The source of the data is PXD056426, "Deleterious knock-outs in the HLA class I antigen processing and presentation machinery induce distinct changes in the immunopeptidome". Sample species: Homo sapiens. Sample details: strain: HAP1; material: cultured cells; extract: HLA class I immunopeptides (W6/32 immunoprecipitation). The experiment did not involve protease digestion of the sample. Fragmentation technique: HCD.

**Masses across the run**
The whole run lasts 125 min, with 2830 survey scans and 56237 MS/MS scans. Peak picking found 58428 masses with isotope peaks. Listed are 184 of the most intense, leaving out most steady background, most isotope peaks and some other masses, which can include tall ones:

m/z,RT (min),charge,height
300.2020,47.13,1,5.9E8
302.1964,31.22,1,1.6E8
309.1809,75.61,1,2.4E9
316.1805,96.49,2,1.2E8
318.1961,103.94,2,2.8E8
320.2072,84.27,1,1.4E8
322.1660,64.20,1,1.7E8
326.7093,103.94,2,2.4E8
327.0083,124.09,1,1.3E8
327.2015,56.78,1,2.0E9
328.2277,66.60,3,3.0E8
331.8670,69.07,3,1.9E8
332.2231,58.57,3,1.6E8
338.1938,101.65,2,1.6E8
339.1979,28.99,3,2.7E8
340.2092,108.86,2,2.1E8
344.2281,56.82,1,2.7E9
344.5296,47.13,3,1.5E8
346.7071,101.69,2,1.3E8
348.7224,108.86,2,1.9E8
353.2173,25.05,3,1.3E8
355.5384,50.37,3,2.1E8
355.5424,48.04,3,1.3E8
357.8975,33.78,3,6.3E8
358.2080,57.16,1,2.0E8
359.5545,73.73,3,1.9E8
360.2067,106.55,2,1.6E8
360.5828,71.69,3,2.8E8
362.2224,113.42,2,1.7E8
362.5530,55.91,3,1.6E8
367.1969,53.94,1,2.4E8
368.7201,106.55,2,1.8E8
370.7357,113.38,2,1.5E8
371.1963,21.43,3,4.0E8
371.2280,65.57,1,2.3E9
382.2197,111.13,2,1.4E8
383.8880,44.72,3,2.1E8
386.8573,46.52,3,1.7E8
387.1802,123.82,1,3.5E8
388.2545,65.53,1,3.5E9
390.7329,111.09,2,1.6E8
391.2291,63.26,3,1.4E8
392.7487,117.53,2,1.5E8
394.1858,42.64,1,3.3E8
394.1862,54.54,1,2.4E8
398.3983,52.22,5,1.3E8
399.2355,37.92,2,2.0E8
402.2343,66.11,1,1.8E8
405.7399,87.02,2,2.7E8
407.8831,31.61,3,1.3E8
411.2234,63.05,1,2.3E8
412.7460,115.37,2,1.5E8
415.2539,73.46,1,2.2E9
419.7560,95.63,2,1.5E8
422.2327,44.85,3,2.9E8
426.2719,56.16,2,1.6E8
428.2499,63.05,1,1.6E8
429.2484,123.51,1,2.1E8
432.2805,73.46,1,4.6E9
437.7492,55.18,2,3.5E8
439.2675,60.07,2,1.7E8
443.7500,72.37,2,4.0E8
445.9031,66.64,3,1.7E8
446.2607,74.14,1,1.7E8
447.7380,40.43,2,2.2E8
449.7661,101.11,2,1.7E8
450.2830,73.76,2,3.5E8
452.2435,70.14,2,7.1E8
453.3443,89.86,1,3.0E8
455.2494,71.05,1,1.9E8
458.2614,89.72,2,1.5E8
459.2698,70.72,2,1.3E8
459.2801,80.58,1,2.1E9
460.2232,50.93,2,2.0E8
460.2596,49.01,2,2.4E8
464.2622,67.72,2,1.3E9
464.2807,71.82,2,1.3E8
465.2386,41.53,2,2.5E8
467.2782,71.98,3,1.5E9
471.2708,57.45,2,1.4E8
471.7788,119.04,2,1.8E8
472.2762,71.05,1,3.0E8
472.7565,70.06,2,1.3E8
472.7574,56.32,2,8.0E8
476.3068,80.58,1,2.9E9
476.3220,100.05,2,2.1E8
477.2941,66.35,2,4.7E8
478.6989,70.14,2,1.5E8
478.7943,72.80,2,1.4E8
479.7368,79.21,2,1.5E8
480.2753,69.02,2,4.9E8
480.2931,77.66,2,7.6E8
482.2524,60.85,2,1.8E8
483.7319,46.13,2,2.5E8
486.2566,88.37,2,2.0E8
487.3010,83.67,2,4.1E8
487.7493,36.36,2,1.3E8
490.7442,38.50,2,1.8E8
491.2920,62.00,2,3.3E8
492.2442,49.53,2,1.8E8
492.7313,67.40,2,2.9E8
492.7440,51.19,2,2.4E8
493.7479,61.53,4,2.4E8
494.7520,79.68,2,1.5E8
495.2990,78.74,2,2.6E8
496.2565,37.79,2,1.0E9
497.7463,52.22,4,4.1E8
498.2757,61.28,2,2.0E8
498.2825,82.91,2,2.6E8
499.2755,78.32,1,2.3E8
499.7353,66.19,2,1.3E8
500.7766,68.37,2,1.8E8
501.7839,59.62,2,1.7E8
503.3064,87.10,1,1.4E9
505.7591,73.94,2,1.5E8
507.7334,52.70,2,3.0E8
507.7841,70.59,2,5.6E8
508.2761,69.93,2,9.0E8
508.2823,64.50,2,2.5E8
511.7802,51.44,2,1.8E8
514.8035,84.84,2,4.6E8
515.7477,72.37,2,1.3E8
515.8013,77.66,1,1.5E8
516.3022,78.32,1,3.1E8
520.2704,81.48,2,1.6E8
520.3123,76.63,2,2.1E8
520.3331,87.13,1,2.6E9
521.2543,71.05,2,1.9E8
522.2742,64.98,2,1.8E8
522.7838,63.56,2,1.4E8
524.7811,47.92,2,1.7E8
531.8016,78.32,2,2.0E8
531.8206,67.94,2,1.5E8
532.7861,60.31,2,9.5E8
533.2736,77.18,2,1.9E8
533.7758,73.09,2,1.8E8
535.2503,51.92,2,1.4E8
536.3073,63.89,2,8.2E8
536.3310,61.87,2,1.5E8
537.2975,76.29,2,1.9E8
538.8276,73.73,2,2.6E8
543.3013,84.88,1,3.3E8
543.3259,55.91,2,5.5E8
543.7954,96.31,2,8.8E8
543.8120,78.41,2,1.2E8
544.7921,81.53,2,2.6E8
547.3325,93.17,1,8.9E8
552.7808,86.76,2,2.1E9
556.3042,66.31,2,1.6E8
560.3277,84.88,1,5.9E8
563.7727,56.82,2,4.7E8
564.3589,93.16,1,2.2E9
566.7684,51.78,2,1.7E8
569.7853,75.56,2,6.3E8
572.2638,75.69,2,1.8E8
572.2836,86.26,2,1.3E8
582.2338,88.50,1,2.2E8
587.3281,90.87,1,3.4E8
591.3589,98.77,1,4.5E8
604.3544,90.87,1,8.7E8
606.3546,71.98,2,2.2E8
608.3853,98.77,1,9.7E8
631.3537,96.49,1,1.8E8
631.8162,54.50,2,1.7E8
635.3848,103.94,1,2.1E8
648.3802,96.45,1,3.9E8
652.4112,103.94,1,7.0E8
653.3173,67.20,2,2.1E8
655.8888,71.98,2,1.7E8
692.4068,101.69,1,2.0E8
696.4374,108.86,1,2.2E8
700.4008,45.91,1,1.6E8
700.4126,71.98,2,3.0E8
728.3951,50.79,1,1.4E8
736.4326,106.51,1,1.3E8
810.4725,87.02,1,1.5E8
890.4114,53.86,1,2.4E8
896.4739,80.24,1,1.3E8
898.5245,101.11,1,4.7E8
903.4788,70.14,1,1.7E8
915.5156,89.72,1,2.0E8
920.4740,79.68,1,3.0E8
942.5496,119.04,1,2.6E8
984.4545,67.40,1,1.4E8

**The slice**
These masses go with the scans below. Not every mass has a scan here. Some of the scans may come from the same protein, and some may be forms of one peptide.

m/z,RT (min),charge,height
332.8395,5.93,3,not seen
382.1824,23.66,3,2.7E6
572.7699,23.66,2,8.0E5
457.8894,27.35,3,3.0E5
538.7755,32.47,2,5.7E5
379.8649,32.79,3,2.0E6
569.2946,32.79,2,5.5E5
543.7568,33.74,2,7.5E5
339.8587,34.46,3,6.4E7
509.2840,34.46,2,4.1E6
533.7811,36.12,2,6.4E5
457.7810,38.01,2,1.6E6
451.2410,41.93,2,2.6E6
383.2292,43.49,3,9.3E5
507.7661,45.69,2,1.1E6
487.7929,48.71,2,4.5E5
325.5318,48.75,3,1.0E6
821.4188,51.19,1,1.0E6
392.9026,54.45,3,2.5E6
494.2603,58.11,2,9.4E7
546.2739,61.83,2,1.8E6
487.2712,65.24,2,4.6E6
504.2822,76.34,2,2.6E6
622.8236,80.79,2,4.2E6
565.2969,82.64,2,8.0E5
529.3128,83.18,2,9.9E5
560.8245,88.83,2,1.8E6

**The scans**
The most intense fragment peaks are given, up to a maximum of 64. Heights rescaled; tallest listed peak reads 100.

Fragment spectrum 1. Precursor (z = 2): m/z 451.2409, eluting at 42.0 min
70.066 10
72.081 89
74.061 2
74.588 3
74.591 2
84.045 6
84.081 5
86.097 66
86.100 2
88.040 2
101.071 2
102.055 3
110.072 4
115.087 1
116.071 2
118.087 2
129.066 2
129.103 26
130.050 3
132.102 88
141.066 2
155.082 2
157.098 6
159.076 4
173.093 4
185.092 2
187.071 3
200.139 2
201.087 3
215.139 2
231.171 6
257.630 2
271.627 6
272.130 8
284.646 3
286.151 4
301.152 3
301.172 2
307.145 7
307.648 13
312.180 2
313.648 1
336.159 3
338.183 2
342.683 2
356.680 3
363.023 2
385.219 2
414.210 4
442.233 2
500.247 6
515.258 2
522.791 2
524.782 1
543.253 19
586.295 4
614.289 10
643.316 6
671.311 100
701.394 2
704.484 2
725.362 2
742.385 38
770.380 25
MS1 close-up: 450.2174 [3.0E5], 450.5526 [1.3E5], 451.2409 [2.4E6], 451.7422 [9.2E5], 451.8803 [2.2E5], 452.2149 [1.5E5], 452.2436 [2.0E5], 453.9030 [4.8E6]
Best candidate: REQEAGVL - 90%
Protein: TATA-binding protein-associated factor 172 (BTAF1, O14981)
Fragment ions:
* 72.081 = imm V
* 84.045 = imm E-H2O
* 86.097 = imm L/I
* 101.071 = imm Q
* 102.055 = imm E
* 129.066 = int(AG)
* 129.103 = int(GV-CO)
* 132.102 = y1
* 157.098 = int(GV)
* 173.093 = int(EA-CO)
* 201.087 = int(EA)
* 231.171 = y2
* 272.130 = b4^2
* 286.151 = b2
* 307.648 = b5^2
* 336.159 = b6^2
* 414.210 = b3
* 442.233 = precursor-H2O^2
* 515.258 = a4
* 543.253 = b4
* 586.295 = a5
* 614.289 = b5
* 643.316 = a6
* 671.311 = b6
* 742.385 = a7
* 770.380 = b7

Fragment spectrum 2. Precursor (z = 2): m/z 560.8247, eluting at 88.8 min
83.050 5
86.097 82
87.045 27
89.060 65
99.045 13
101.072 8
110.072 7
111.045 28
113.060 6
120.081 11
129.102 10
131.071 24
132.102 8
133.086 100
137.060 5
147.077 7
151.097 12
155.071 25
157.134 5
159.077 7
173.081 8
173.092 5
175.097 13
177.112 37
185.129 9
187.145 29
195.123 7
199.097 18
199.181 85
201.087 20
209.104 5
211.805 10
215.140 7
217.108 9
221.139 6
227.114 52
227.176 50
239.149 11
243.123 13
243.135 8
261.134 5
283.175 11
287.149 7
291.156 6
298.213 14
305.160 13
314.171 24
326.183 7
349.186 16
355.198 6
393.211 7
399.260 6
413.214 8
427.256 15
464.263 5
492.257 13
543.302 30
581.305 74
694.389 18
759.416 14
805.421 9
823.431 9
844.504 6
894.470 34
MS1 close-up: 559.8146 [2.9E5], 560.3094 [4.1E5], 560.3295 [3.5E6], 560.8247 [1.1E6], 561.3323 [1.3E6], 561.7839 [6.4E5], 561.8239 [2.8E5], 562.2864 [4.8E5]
Best candidate: LLAELPASVHA - 99%
Protein: Flotillin-2 (FLOT2, Q14254)
Fragment ions:
* 86.097 = imm L/I
* 110.072 = imm H
* 199.181 = a2
* 209.104 = y2-H2O
* 227.114 = y2
* 227.176 = b2
* 291.156 = y6^2
* 298.213 = b3
* 314.171 = int(LAE)
* 326.183 = y3
* 355.198 = int(PASV)
* 399.260 = a4
* 413.214 = y4
* 427.256 = b4
* 492.257 = int(PASVH)
* 581.305 = y6
* 694.389 = y7
* 805.421 = y8-H2O
* 823.431 = y8
* 894.470 = y9

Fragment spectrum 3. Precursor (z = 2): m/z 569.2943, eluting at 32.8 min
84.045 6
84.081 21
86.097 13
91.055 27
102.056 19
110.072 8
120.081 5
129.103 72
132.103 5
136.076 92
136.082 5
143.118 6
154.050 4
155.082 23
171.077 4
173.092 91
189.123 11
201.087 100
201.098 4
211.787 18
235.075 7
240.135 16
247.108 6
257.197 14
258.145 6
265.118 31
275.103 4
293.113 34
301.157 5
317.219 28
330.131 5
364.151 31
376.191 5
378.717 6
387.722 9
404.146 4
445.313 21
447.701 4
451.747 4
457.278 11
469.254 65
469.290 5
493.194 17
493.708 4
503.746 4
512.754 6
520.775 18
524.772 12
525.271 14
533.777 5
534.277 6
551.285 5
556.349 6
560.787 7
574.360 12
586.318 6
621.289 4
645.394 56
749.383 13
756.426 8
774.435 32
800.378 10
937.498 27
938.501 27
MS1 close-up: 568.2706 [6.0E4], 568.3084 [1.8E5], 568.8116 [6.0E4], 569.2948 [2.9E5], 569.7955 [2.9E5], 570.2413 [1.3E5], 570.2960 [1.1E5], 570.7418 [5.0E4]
Best candidate: AEYEAEKKGL - 99%
Protein: Transcriptional regulator ATRX (ATRX, P46100)
Fragment ions:
* 84.045 = imm E-H2O
* 84.081 = imm K-NH3
* 86.097 = imm L/I
* 102.056 = imm E
* 132.103 = y1
* 136.076 = imm Y
* 173.092 = a2
* 189.123 = y2
* 201.087 = b2
* 240.135 = int(EK-H2O)
* 257.197 = int(KK)
* 258.145 = int(EK)
* 265.118 = int(EY-CO)
* 275.103 = int(EY-H2O)
* 293.113 = int(EY)
* 317.219 = y3
* 330.131 = int(EAE)
* 364.151 = b3
* 378.717 = y7-H2O^2
* 387.722 = y7^2
* 445.313 = y4
* 457.278 = int(AEKK)
* 469.254 = y8^2
* 493.194 = b4
* 503.746 = b9^2
* 524.772 = y9-H2O^2
* 525.271 = y9-H2O^2 iso1
* 533.777 = y9^2
* 534.277 = y9^2 iso1
* 556.349 = y5-H2O
* 574.360 = y5
* 645.394 = y6
* 756.426 = y7-H2O
* 774.435 = y7
* 937.498 = y8
* 938.501 = y8 iso1

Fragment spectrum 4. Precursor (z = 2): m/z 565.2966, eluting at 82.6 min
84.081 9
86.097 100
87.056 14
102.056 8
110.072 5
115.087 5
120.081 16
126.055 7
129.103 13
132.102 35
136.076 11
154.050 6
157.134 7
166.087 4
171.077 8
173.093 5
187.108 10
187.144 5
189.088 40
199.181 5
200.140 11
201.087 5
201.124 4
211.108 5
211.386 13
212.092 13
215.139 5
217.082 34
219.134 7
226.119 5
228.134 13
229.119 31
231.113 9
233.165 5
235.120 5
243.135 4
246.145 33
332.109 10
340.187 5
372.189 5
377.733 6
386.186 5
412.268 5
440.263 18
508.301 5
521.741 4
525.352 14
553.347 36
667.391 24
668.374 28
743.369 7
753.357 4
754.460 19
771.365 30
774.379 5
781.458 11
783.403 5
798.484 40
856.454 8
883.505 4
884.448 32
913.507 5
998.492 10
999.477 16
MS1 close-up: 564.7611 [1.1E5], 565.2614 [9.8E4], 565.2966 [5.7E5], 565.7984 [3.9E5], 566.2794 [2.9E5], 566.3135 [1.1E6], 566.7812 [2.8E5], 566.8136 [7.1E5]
Best candidate: SEDPRSVINL - 99%
Protein: Ribulose-phosphate 3-epimerase (RPE, Q96AT9) (or a close relative)
Fragment ions:
* 86.097 = imm L/I
* 87.056 = imm N
* 102.056 = imm E
* 132.102 = y1
* 187.108 = int(SV)
* 189.088 = a2
* 217.082 = b2
* 228.134 = y2-H2O
* 229.119 = y2-NH3
* 246.145 = y2
* 332.109 = b3
* 386.186 = b7^2
* 440.263 = int(PRSV)
* 553.347 = int(PRSVI)
* 667.391 = int(PRSVIN)
* 743.369 = a7
* 753.357 = b7-H2O
* 771.365 = b7
* 781.458 = y7-NH3
* 798.484 = y7
* 856.454 = a8
* 884.448 = b8
* 913.507 = y8
* 998.492 = b9

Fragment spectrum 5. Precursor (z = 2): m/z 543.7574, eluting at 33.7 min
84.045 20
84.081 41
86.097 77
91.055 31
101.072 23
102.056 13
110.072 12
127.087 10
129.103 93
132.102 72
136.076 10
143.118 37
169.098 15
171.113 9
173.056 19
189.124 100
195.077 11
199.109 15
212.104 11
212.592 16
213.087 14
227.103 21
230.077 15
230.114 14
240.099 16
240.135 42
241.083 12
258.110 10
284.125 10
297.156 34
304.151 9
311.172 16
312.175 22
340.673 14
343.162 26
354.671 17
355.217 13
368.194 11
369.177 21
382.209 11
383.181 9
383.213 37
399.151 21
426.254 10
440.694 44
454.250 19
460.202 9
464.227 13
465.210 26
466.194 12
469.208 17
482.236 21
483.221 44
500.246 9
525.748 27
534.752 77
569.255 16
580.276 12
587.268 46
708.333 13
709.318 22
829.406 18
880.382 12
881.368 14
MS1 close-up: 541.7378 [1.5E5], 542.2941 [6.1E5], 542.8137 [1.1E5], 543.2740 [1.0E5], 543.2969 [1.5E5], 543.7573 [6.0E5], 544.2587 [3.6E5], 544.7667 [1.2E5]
Best candidate: QEKNPEGDGL - 99%
Protein: Protein AF1q (MLLT11, Q13015)
Fragment ions:
* 84.045 = imm E-H2O
* 84.081 = imm K-NH3
* 86.097 = imm L/I
* 101.072 = a1
* 102.056 = imm E
* 132.102 = y1
* 171.113 = y2-H2O
* 173.056 = int(GD)
* 189.124 = y2
* 199.109 = int(PE-CO)
* 212.104 = int(NP)
* 227.103 = int(PE)
* 230.077 = int(GDG)
* 230.114 = a2
* 240.099 = b2-H2O
* 241.083 = b2-NH3
* 258.110 = b2
* 284.125 = int(PEG)
* 304.151 = y3
* 343.162 = y4-H2O
* 354.671 = b6-H2O^2
* 368.194 = b3-H2O
* 369.177 = b3-NH3
* 383.181 = b7-H2O^2
* 399.151 = int(PEGD)
* 440.694 = b8-H2O^2
* 469.208 = b9-H2O^2
* 482.236 = b4-H2O
* 483.221 = b4-NH3
* 500.246 = b4
* 534.752 = precursor-H2O^2
* 569.255 = y6-H2O
* 580.276 = b5-NH3
* 587.268 = y6
* 708.333 = b6-H2O
* 709.318 = b6-NH3
* 829.406 = y8
* 880.382 = b8-H2O
* 881.368 = b8-NH3

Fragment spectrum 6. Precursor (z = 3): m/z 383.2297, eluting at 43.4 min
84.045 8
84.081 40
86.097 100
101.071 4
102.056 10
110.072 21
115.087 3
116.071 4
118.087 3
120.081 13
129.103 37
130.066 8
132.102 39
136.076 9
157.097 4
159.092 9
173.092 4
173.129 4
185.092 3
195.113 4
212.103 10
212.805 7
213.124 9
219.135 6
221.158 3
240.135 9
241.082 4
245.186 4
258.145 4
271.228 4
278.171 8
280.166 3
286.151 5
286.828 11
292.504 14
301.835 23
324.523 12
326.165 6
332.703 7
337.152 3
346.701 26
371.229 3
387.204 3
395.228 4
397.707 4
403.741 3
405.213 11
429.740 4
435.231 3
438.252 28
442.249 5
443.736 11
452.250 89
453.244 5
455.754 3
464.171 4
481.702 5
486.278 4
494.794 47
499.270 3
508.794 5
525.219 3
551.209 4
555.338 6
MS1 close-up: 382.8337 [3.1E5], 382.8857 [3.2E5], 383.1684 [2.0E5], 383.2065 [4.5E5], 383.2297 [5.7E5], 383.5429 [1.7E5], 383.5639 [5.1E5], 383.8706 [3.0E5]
Best candidate: REIRHPNII - 98%
Protein: Death-associated protein kinase 3 (DAPK3, O43293)
Fragment ions:
* 84.045 = imm E-H2O
* 86.097 = imm L/I
* 102.056 = imm E
* 110.072 = imm H
* 132.102 = y1
* 212.103 = int(PN)
* 245.186 = y2
* 278.171 = b4^2
* 286.151 = b2
* 346.701 = b5^2
* 395.228 = b6^2
* 443.736 = b7-NH3^2
* 452.250 = b7^2
* 508.794 = b8^2
* 555.338 = b4

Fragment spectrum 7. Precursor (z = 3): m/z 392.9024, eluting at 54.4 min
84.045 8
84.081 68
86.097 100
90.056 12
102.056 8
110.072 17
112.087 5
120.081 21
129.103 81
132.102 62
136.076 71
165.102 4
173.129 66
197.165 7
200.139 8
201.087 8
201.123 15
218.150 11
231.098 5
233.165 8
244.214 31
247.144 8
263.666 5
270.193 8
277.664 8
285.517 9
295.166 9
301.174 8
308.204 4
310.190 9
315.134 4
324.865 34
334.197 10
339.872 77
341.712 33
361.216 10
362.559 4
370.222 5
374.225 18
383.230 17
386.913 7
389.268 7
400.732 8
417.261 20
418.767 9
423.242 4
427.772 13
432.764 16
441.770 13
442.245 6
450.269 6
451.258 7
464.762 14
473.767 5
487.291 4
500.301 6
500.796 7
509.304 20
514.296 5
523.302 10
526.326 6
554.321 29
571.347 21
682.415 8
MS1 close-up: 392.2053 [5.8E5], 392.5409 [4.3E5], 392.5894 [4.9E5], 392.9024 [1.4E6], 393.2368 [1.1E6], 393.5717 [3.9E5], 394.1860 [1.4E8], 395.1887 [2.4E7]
Best candidate: RLFHKTVYL - 99%
Protein: Etoposide-induced protein 2.4 homolog (EI24, O14681)
Fragment ions:
* 84.081 = imm K-NH3
* 86.097 = imm L/I
* 110.072 = imm H
* 112.087 = imm R-NH3
* 120.081 = imm F
* 132.102 = y1
* 136.076 = imm Y
* 270.193 = b2
* 277.664 = b4^2
* 295.166 = y2
* 341.712 = b5^2
* 383.230 = b6-H2O^2
* 389.268 = a3
* 417.261 = b3
* 432.764 = b7-H2O^2
* 441.770 = b7^2
* 514.296 = b8-H2O^2
* 523.302 = b8^2
* 526.326 = a4
* 554.321 = b4
* 682.415 = b5

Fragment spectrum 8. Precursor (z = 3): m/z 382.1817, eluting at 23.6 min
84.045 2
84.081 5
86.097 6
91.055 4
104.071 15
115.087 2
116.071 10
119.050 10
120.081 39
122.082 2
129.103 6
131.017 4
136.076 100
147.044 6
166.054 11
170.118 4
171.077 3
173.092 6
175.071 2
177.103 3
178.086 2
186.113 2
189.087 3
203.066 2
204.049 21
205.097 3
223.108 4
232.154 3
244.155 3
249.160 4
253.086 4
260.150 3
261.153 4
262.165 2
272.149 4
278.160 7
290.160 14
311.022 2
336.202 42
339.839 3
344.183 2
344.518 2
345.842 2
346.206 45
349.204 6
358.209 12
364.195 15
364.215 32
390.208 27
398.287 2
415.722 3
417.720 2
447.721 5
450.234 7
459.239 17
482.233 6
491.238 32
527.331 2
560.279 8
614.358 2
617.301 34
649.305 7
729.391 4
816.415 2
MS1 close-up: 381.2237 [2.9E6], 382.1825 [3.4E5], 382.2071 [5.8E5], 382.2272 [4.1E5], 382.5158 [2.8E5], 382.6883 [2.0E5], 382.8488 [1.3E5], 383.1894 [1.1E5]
Best candidate: YSDLRKESM[Oxidation] - 98%
Protein: DNA replication licensing factor MCM2 (MCM2, P49736)
Fragment ions:
* 84.045 = imm E-H2O
* 84.081 = imm K-NH3
* 86.097 = imm L/I
* 136.076 = imm Y
* 166.054 = y1
* 189.087 = y2-CH4SO
* 223.108 = a2
* 253.086 = y2
* 358.209 = y6-CH4SO^2
* 390.208 = y6^2
* 398.287 = int(LRK)
* 415.722 = y7-CH4SO^2
* 447.721 = y7^2
* 459.239 = y8-CH4SO^2
* 482.233 = y8-H2O^2
* 491.238 = y8^2
* 527.331 = int(LRKE)
* 617.301 = b5-H2O
* 649.305 = y5-NH3

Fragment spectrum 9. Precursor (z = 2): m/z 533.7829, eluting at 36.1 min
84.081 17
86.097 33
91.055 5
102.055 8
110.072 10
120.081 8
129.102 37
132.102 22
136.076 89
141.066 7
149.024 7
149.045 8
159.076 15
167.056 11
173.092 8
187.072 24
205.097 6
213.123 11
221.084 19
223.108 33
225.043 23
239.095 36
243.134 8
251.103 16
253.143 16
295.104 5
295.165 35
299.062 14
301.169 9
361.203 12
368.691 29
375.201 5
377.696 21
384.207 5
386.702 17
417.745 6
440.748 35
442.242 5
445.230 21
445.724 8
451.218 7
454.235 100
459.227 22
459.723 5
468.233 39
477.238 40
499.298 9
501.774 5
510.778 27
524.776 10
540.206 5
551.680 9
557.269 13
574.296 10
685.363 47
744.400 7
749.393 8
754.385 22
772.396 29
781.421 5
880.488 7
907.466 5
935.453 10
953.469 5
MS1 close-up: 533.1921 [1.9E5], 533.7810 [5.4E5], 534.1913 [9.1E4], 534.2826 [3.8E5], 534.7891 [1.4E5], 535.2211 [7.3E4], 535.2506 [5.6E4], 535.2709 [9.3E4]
Best candidate: GEVRDKSYL - 99%
Protein: Calcipressin-3 (RCAN3, Q9UKA8)
Fragment ions:
* 84.081 = imm K-NH3
* 86.097 = imm L/I
* 102.055 = imm E
* 132.102 = y1
* 136.076 = imm Y
* 159.076 = a2
* 187.072 = b2
* 223.108 = int(SY-CO)
* 251.103 = int(SY)
* 295.165 = y2
* 377.696 = b7-H2O^2
* 386.702 = b7^2
* 440.748 = y7^2
* 442.242 = b4
* 459.227 = b8-H2O^2
* 459.723 = b8-NH3^2
* 468.233 = b8^2
* 499.298 = int(VRDK)
* 524.776 = precursor-H2O^2
* 557.269 = b5
* 685.363 = b6
* 744.400 = a7
* 754.385 = b7-H2O
* 772.396 = b7
* 781.421 = y6
* 880.488 = y7
* 907.466 = a8
* 935.453 = b8

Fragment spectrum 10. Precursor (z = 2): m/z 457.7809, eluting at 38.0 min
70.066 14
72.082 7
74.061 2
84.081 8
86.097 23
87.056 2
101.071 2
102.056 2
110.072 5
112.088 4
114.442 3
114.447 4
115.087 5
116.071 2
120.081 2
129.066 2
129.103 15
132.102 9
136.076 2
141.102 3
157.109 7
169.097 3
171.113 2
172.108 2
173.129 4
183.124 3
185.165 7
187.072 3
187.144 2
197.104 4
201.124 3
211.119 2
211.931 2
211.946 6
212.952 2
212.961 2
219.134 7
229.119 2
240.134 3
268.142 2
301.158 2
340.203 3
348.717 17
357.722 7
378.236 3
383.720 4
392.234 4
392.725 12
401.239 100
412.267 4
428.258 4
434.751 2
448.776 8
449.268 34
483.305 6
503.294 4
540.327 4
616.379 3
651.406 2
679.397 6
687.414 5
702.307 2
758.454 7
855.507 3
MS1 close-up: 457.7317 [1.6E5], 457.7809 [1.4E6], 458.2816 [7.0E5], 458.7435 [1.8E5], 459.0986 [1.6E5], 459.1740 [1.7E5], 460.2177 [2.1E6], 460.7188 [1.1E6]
Best candidate: RAALAGRSL - 95%
Protein: von Willebrand factor A domain-containing protein 5B2 (VWA5B2, Q8N398)
Fragment ions:
* 86.097 = imm L/I
* 112.088 = imm R-NH3
* 132.102 = y1
* 201.124 = y2-H2O
* 211.119 = b2-NH3
* 219.134 = y2
* 340.203 = b7-NH3^2
* 348.717 = b7^2
* 383.720 = b8-NH3^2
* 392.234 = b8^2
* 412.267 = b4
* 448.776 = precursor-H2O^2
* 449.268 = precursor-NH3^2
* 483.305 = b5
* 503.294 = y5
* 540.327 = b6
* 616.379 = y6
* 679.397 = b7-NH3
* 687.414 = y7
* 758.454 = y8

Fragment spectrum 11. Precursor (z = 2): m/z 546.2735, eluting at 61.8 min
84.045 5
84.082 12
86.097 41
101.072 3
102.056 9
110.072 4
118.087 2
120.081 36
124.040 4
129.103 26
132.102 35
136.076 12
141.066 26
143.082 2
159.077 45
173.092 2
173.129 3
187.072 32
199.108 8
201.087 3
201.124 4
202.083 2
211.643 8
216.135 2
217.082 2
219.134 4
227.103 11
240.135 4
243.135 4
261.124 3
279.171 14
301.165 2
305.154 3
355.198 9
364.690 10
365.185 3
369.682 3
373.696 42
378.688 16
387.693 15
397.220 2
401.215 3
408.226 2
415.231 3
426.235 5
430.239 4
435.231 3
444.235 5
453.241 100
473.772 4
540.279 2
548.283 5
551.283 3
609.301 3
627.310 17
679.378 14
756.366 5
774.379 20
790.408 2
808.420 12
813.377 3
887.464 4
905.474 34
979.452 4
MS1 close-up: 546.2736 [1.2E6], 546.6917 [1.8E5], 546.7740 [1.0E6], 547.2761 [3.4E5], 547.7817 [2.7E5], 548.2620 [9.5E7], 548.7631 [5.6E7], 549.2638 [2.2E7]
Best candidate: GEPEKAGGSFL - 99%
Protein: Cytoplasmic dynein 2 intermediate chain 1 (DYNC2I1, Q8WVS4)
Fragment ions:
* 84.045 = imm E-H2O
* 84.082 = imm K-NH3
* 86.097 = imm L/I
* 102.056 = imm E
* 120.081 = imm F
* 132.102 = y1
* 159.077 = a2
* 187.072 = b2
* 199.108 = int(EP-CO)
* 202.083 = int(GGS)
* 227.103 = int(EP)
* 279.171 = y2
* 355.198 = int(PEK)
* 426.235 = int(PEKA)
* 444.235 = y9-H2O^2
* 453.241 = y9^2
* 540.279 = int(PEKAGG)
* 551.283 = y6
* 679.378 = y7
* 790.408 = y8-H2O
* 808.420 = y8
* 813.377 = b9
* 887.464 = y9-H2O
* 905.474 = y9

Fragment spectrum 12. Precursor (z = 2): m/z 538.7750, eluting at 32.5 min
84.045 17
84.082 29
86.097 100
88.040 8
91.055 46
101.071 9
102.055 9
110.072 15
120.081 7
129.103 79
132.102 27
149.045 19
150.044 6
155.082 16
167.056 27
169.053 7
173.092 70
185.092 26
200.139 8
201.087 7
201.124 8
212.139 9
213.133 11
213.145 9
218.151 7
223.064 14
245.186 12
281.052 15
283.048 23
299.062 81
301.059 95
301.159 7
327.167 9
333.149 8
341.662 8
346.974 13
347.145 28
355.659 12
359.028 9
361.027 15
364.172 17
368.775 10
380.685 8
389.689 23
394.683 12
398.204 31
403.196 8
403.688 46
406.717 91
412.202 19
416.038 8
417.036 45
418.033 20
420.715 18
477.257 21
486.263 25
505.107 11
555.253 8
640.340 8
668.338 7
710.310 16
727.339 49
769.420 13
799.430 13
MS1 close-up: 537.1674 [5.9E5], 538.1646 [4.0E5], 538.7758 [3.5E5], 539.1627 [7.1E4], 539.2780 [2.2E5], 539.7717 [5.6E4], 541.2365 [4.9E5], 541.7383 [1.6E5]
Best candidate: unknown

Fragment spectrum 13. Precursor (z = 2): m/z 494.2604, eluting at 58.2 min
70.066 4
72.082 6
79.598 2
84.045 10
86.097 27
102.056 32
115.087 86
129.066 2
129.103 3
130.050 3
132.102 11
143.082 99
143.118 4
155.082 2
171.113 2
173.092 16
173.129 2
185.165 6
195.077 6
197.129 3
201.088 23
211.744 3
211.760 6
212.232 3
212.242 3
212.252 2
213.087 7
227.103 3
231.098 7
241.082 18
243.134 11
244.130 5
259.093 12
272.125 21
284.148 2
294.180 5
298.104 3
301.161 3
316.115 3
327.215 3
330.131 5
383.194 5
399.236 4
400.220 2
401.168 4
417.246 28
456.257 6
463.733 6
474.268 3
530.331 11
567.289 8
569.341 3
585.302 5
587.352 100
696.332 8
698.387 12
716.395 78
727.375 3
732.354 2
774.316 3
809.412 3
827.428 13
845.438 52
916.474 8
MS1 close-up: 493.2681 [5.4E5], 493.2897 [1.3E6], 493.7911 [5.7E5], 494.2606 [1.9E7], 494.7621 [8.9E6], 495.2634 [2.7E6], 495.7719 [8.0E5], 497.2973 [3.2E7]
Best candidate: AAEEGLREL - 99%
Protein: Death-associated protein kinase 3 (DAPK3, O43293)
Fragment ions:
* 84.045 = imm E-H2O
* 86.097 = imm L/I
* 102.056 = imm E
* 115.087 = a2
* 132.102 = y1
* 143.082 = b2
* 143.118 = int(GL-CO)
* 171.113 = int(GL)
* 173.092 = int(AE-CO)
* 201.088 = int(AE)
* 231.098 = int(EE-CO)
* 241.082 = int(EE-H2O)
* 243.134 = y2-H2O
* 244.130 = a3
* 259.093 = int(EE)
* 272.125 = b3
* 294.180 = y5^2
* 298.104 = int(EEG-H2O)
* 316.115 = int(EEG)
* 327.215 = int(GLR)
* 330.131 = int(AEE)
* 399.236 = y3-H2O
* 400.220 = y3-NH3
* 401.168 = b4
* 417.246 = y3
* 456.257 = int(EGLR)
* 530.331 = y4
* 569.341 = y5-H2O
* 587.352 = y5
* 698.387 = y6-H2O
* 716.395 = y6
* 727.375 = b7
* 827.428 = y7-H2O
* 845.438 = y7
* 916.474 = y8

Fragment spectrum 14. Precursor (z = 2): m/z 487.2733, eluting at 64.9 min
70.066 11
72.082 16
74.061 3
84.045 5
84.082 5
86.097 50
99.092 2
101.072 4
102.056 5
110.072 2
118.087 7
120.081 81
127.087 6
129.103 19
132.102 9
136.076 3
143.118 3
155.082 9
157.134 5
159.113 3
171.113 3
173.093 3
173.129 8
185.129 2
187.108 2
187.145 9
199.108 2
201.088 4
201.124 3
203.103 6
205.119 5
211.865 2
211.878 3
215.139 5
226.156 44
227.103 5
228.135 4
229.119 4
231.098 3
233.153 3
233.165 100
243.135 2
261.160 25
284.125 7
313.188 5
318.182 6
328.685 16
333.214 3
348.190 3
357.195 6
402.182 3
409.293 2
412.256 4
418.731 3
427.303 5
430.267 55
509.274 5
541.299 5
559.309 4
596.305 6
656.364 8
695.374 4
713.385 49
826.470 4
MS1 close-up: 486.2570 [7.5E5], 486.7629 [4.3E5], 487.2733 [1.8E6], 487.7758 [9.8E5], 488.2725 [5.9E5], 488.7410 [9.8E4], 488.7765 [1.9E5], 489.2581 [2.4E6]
Best candidate: FLGPEPKSV - 99%
Protein: Lysosomal alpha-glucosidase (GAA, P10253)
Fragment ions:
* 70.066 = imm P
* 72.082 = imm V
* 84.045 = imm E-H2O
* 84.082 = imm K-NH3
* 86.097 = imm L/I
* 102.056 = imm E
* 118.087 = y1
* 120.081 = imm F
* 127.087 = int(GP-CO)
* 143.118 = int(LG-CO)
* 155.082 = int(GP)
* 171.113 = int(LG)
* 187.108 = y2-H2O
* 199.108 = int(PE-CO)
* 205.119 = y2
* 226.156 = int(PK)
* 227.103 = int(PE)
* 233.165 = a2
* 261.160 = b2
* 284.125 = int(GPE)
* 313.188 = int(PKS)
* 318.182 = b3
* 328.685 = y6^2
* 333.214 = y3
* 348.190 = y7-H2O^2
* 357.195 = y7^2
* 412.256 = y4-H2O
* 430.267 = y4
* 541.299 = y5-H2O
* 559.309 = y5
* 656.364 = y6
* 695.374 = y7-H2O
* 713.385 = y7
* 826.470 = y8

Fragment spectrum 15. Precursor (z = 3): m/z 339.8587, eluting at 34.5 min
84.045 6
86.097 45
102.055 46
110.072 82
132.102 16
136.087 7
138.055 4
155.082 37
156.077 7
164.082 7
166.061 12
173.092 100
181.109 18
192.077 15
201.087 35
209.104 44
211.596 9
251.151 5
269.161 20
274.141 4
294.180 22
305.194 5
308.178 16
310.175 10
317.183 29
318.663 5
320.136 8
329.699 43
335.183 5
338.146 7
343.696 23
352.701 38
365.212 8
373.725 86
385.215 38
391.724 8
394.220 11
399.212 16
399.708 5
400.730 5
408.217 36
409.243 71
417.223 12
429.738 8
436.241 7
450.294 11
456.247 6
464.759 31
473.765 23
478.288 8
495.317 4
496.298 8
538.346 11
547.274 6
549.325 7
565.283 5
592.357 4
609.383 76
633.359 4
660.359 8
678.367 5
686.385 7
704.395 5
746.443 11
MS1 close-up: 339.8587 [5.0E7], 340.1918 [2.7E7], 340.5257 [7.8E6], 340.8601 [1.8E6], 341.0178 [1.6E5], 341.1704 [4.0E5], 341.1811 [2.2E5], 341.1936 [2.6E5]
Best candidate: AEAHARIHL - 99%
Protein: DNA replication licensing factor MCM2 (MCM2, P49736)
Fragment ions:
* 84.045 = imm E-H2O
* 86.097 = imm L/I
* 102.055 = imm E
* 110.072 = imm H
* 132.102 = y1
* 173.092 = a2
* 181.109 = int(AH-CO)
* 201.087 = b2
* 209.104 = int(AH)
* 251.151 = y2-H2O
* 269.161 = y2
* 305.194 = y5^2
* 318.663 = b6^2
* 320.136 = int(EAH-H2O)
* 338.146 = int(EAH)
* 365.212 = y6-NH3^2
* 373.725 = y6^2
* 400.730 = y7-NH3^2
* 409.243 = y7^2
* 436.241 = int(AHAR)
* 464.759 = y8-H2O^2
* 473.765 = y8^2
* 478.288 = int(HARI)
* 538.346 = y4
* 592.357 = y5-NH3
* 609.383 = y5
* 746.443 = y6

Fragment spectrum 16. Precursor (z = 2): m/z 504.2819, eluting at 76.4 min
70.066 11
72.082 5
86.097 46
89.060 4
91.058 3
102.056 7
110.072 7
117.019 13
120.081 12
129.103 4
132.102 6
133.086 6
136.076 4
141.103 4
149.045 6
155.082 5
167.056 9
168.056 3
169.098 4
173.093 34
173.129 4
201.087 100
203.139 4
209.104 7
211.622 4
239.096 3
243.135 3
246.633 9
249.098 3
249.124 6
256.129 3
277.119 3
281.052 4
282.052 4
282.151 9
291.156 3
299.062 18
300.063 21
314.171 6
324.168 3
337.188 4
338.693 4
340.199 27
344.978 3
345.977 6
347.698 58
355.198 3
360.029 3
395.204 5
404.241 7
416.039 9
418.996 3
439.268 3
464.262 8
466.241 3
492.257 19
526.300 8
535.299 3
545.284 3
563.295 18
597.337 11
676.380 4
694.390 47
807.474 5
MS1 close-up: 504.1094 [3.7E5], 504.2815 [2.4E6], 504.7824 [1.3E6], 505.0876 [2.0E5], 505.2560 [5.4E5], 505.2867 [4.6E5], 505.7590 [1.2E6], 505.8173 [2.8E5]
Best candidate: AELPASVHAL - 99%
Protein: Flotillin-2 (FLOT2, Q14254)
Fragment ions:
* 70.066 = imm P
* 72.082 = imm V
* 86.097 = imm L/I
* 102.056 = imm E
* 110.072 = imm H
* 132.102 = y1
* 141.103 = int(PA-CO)
* 169.098 = int(PA)
* 173.093 = a2
* 201.087 = b2
* 203.139 = y2
* 209.104 = int(HA)
* 243.135 = int(EL)
* 256.129 = int(PAS)
* 314.171 = b3
* 324.168 = int(SVH)
* 338.693 = y7-H2O^2
* 340.199 = y3
* 347.698 = y7^2
* 355.198 = int(PASV)
* 395.204 = int(ASVH)
* 404.241 = y8^2
* 439.268 = y4
* 492.257 = int(PASVH)
* 526.300 = y5
* 563.295 = int(PASVHA)
* 597.337 = y6
* 676.380 = y7-H2O
* 694.390 = y7
* 807.474 = y8

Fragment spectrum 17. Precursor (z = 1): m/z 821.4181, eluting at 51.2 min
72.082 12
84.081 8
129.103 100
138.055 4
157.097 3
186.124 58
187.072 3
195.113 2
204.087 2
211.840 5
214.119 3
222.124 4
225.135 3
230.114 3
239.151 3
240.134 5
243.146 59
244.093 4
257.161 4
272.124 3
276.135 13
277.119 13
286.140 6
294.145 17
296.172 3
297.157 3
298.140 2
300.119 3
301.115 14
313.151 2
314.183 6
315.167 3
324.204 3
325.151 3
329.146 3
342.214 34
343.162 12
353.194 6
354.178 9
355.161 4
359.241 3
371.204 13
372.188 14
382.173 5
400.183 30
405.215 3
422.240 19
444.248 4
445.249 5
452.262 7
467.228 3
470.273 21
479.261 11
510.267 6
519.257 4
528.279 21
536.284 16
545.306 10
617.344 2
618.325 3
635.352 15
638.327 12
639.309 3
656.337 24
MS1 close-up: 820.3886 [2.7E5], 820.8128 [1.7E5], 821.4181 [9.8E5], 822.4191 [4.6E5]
Best candidate: ADVGGKQF - 99%
Protein: Translocon-associated protein subunit delta (SSR4, P51571)
Fragment ions:
* 72.082 = imm V
* 84.081 = imm K-NH3
* 187.072 = b2
* 214.119 = int(VGG)
* 243.146 = int(GGK)
* 272.124 = int(DVG)
* 276.135 = y2-H2O
* 286.140 = b3
* 294.145 = y2
* 314.183 = int(GKQ)
* 315.167 = a4
* 325.151 = b4-H2O
* 329.146 = int(DVGG)
* 342.214 = int(VGGK)
* 343.162 = b4
* 371.204 = int(GGKQ)
* 372.188 = a5
* 382.173 = b5-H2O
* 400.183 = b5
* 422.240 = y3
* 479.261 = y4
* 510.267 = b6-H2O
* 519.257 = y5-NH3
* 528.279 = b6
* 536.284 = y5
* 618.325 = y6-NH3
* 635.352 = y6
* 638.327 = b7-H2O
* 639.309 = b7-NH3
* 656.337 = b7

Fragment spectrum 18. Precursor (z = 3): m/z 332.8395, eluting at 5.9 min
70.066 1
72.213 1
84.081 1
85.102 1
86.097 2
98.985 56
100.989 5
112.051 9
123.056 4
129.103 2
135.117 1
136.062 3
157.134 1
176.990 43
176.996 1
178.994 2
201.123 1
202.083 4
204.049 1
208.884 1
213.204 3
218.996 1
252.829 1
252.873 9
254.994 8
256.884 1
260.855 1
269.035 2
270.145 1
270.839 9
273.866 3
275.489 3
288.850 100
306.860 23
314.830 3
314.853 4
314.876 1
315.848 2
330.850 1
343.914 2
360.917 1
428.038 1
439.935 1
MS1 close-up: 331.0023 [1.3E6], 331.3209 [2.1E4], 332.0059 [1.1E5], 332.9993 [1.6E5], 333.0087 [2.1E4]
Best candidate: unidentified

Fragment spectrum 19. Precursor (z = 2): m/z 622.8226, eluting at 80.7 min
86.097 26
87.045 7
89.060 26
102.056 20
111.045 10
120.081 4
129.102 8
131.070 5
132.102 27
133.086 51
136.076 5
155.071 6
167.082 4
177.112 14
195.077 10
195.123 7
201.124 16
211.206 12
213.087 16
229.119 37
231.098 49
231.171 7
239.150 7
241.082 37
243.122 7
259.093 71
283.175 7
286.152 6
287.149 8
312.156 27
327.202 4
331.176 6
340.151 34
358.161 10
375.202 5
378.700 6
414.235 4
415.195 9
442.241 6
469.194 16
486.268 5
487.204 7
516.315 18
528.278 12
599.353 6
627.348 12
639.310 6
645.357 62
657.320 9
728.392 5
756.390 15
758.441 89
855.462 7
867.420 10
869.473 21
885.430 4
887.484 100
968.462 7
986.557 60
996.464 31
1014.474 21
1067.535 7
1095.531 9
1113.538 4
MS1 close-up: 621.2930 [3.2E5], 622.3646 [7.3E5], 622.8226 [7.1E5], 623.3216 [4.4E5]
Best candidate: EEVEIEREVL - 99%
Protein: Cobalamin trafficking protein CblD (MMADHC, Q9H3L0)
Fragment ions:
* 86.097 = imm L/I
* 102.056 = a1
* 132.102 = y1
* 201.124 = int(EV-CO)
* 229.119 = int(EV)
* 231.098 = a2
* 231.171 = y2
* 241.082 = b2-H2O
* 259.093 = b2
* 286.152 = int(ER)
* 340.151 = b3-H2O
* 358.161 = b3
* 415.195 = int(ERE)
* 469.194 = b4-H2O
* 487.204 = b4
* 516.315 = y4
* 528.278 = int(EIER)
* 627.348 = y5-H2O
* 645.357 = y5
* 758.441 = y6
* 867.420 = b7-H2O
* 869.473 = y7-H2O
* 885.430 = b7
* 887.484 = y7
* 986.557 = y8
* 996.464 = b8-H2O
* 1014.474 = b8
* 1095.531 = b9-H2O
* 1113.538 = b9

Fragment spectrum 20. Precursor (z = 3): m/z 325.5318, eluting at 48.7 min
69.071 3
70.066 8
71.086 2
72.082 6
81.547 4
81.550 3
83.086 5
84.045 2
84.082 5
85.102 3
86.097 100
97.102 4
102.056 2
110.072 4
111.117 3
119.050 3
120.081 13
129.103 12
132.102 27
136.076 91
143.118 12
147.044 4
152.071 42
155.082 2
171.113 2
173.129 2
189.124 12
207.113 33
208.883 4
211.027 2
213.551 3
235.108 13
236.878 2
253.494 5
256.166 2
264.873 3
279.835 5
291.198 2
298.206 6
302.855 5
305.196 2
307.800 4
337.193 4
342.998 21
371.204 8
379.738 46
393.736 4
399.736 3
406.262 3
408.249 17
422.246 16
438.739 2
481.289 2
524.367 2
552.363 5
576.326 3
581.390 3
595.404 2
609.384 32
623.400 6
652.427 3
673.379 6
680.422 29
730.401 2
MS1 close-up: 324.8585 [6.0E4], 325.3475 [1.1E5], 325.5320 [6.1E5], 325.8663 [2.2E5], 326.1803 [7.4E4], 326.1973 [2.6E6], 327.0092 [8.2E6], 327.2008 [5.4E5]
Best candidate: YAKRPGIGL - 98%
Protein: Auxilin (DNAJC6, O75061)
Fragment ions:
* 70.066 = imm P
* 84.082 = imm K-NH3
* 86.097 = imm L/I
* 132.102 = y1
* 136.076 = imm Y
* 155.082 = int(PG)
* 171.113 = y2-H2O
* 189.124 = y2
* 207.113 = a2
* 235.108 = b2
* 337.193 = b6^2
* 393.736 = b7^2
* 406.262 = y8^2
* 422.246 = b8^2
* 673.379 = b6

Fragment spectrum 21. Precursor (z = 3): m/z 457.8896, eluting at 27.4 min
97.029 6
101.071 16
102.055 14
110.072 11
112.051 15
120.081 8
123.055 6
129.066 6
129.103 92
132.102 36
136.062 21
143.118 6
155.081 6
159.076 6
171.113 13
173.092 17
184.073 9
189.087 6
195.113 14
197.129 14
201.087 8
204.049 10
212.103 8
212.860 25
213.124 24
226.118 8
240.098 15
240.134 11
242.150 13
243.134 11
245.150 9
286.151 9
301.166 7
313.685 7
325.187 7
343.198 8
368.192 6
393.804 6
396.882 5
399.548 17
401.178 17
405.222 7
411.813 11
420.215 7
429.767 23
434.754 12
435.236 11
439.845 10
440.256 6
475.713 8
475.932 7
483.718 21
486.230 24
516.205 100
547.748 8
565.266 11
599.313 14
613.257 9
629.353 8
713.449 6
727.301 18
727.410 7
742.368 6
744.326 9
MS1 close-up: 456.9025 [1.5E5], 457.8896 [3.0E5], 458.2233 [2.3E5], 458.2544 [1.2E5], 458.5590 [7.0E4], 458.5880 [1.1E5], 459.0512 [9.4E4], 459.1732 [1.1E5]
Best candidate: REDDPNKEQQL - 99%
Protein: Ecto-NOX disulfide-thiol exchanger 2 (ENOX2, Q16206)
Fragment ions:
* 101.071 = imm Q
* 102.055 = imm E
* 132.102 = y1
* 242.150 = y2-H2O
* 243.134 = y2-NH3
* 286.151 = b2
* 401.178 = b3
* 420.215 = y7-NH3^2
* 483.718 = b8-H2O^2
* 516.205 = b4
* 547.748 = b9-H2O^2
* 613.257 = b5
* 727.301 = b6
* 742.368 = y6-NH3

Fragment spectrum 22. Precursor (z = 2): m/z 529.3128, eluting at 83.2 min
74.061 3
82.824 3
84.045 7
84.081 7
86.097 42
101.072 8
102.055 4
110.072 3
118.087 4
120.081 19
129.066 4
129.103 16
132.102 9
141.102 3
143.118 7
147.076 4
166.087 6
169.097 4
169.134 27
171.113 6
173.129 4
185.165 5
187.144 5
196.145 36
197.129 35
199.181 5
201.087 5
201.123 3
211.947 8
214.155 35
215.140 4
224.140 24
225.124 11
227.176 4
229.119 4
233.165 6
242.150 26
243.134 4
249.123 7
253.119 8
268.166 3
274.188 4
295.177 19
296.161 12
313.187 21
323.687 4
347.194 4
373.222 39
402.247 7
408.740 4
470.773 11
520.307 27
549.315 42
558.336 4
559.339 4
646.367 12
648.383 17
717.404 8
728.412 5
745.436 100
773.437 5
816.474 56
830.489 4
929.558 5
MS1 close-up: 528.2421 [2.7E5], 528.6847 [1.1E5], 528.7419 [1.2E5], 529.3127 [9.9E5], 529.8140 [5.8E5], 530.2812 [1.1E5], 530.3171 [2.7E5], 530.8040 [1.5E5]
Best candidate: QLAPVFQRV - 99%
Protein: Conserved oligomeric Golgi complex subunit 8 (COG8, Q96MW5)
Fragment ions:
* 84.045 = imm Q-NH3
* 86.097 = imm L/I
* 101.072 = a1
* 118.087 = y1
* 120.081 = imm F
* 141.102 = int(AP-CO)
* 169.097 = int(AP)
* 169.134 = int(PV-CO)
* 197.129 = int(PV)
* 214.155 = a2
* 224.140 = b2-H2O
* 225.124 = b2-NH3
* 242.150 = b2
* 268.166 = int(APV)
* 274.188 = y2
* 295.177 = b3-H2O
* 296.161 = b3-NH3
* 313.187 = b3
* 373.222 = y6^2
* 402.247 = y3
* 408.740 = y7^2
* 470.773 = b8^2
* 520.307 = precursor-H2O^2
* 549.315 = y4
* 648.383 = y5
* 728.412 = y6-NH3
* 745.436 = y6
* 816.474 = y7
* 929.558 = y8

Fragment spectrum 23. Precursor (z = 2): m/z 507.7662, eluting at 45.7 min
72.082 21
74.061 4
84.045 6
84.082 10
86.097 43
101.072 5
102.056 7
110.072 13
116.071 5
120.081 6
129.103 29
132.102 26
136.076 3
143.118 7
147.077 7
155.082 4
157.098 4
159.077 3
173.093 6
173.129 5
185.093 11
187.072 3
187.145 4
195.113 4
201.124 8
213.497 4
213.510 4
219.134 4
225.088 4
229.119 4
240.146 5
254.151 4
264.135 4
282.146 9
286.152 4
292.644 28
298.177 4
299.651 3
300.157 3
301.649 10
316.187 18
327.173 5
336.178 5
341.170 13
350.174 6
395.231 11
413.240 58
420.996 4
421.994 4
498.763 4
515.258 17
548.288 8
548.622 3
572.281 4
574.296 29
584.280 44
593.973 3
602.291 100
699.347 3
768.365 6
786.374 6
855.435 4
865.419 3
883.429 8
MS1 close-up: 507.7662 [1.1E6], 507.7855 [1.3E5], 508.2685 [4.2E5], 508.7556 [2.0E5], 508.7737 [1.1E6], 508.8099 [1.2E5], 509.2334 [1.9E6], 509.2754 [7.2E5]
Best candidate: RETQSPPSL - 99%
Protein: Serine/threonine-protein kinase WNK3 (WNK3, Q9BYP7)
Fragment ions:
* 74.061 = imm T
* 84.045 = imm E-H2O
* 86.097 = imm L/I
* 101.072 = imm Q
* 102.056 = imm E
* 132.102 = y1
* 157.098 = int(SP-CO)
* 185.093 = int(SP)
* 195.113 = int(PP)
* 201.124 = y2-H2O
* 219.134 = y2
* 264.135 = int(SPP-H2O)
* 282.146 = int(SPP)
* 286.152 = b2
* 292.644 = b5-H2O^2
* 298.177 = y3-H2O
* 301.649 = b5^2
* 316.187 = y3
* 341.170 = b6-H2O^2
* 350.174 = b6^2
* 395.231 = y4-H2O
* 413.240 = y4
* 498.763 = precursor-H2O^2
* 515.258 = b4
* 574.296 = a5
* 584.280 = b5-H2O
* 602.291 = b5
* 699.347 = b6
* 855.435 = a8
* 865.419 = b8-H2O
* 883.429 = b8

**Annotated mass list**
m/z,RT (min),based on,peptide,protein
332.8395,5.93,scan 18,unassigned,-
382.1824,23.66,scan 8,YSDLRKESM[Oxidation],MCM2
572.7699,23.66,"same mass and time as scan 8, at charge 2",YSDLRKESM[Oxidation],MCM2
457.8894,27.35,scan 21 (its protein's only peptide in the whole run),REDDPNKEQQL,ENOX2 (rests on one peptide)
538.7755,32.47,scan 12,unassigned,-
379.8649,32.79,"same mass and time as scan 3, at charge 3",AEYEAEKKGL,ATRX
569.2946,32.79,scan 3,AEYEAEKKGL,ATRX
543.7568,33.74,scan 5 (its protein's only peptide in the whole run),QEKNPEGDGL,MLLT11 (rests on one peptide)
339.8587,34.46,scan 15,AEAHARIHL,MCM2
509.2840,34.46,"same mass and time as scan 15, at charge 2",AEAHARIHL,MCM2
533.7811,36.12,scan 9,GEVRDKSYL,RCAN3
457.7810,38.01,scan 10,RAALAGRSL,VWA5B2
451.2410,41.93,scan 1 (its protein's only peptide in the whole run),REQEAGVL,BTAF1 (rests on one peptide)
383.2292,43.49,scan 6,REIRHPNII,DAPK3
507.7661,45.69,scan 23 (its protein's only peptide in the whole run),RETQSPPSL,WNK3 (rests on one peptide)
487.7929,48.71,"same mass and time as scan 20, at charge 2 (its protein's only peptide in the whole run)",YAKRPGIGL,DNAJC6 (rests on one peptide)
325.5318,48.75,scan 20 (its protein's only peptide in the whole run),YAKRPGIGL,DNAJC6 (rests on one peptide)
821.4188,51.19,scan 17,ADVGGKQF,SSR4
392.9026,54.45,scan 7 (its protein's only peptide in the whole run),RLFHKTVYL,EI24 (rests on one peptide)
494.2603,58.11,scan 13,AAEEGLREL,DAPK3
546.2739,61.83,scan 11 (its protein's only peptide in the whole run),GEPEKAGGSFL,DYNC2I1 (rests on one peptide)
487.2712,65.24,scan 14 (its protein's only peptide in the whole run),FLGPEPKSV,GAA (rests on one peptide)
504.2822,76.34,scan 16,AELPASVHAL,FLOT2
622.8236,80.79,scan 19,EEVEIEREVL,MMADHC
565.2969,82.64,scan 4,SEDPRSVINL,RPE (or a close relative)
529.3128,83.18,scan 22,QLAPVFQRV,COG8
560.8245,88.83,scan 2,LLAELPASVHA,FLOT2

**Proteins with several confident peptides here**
- Scans 2 and 16: 2 peptides of Flotillin-2 (FLOT2, Q14254). These scans cover residues 398-409 of its 428 residues.
- Scans 6 and 13: 2 peptides of Death-associated protein kinase 3 (DAPK3, O43293). These scans cover residues 69-77 and 334-342 of its 454 residues.
- Scans 8 and 15: 2 peptides of DNA replication licensing factor MCM2 (MCM2, P49736). These scans cover residues 747-755 and 774-782 of its 904 residues.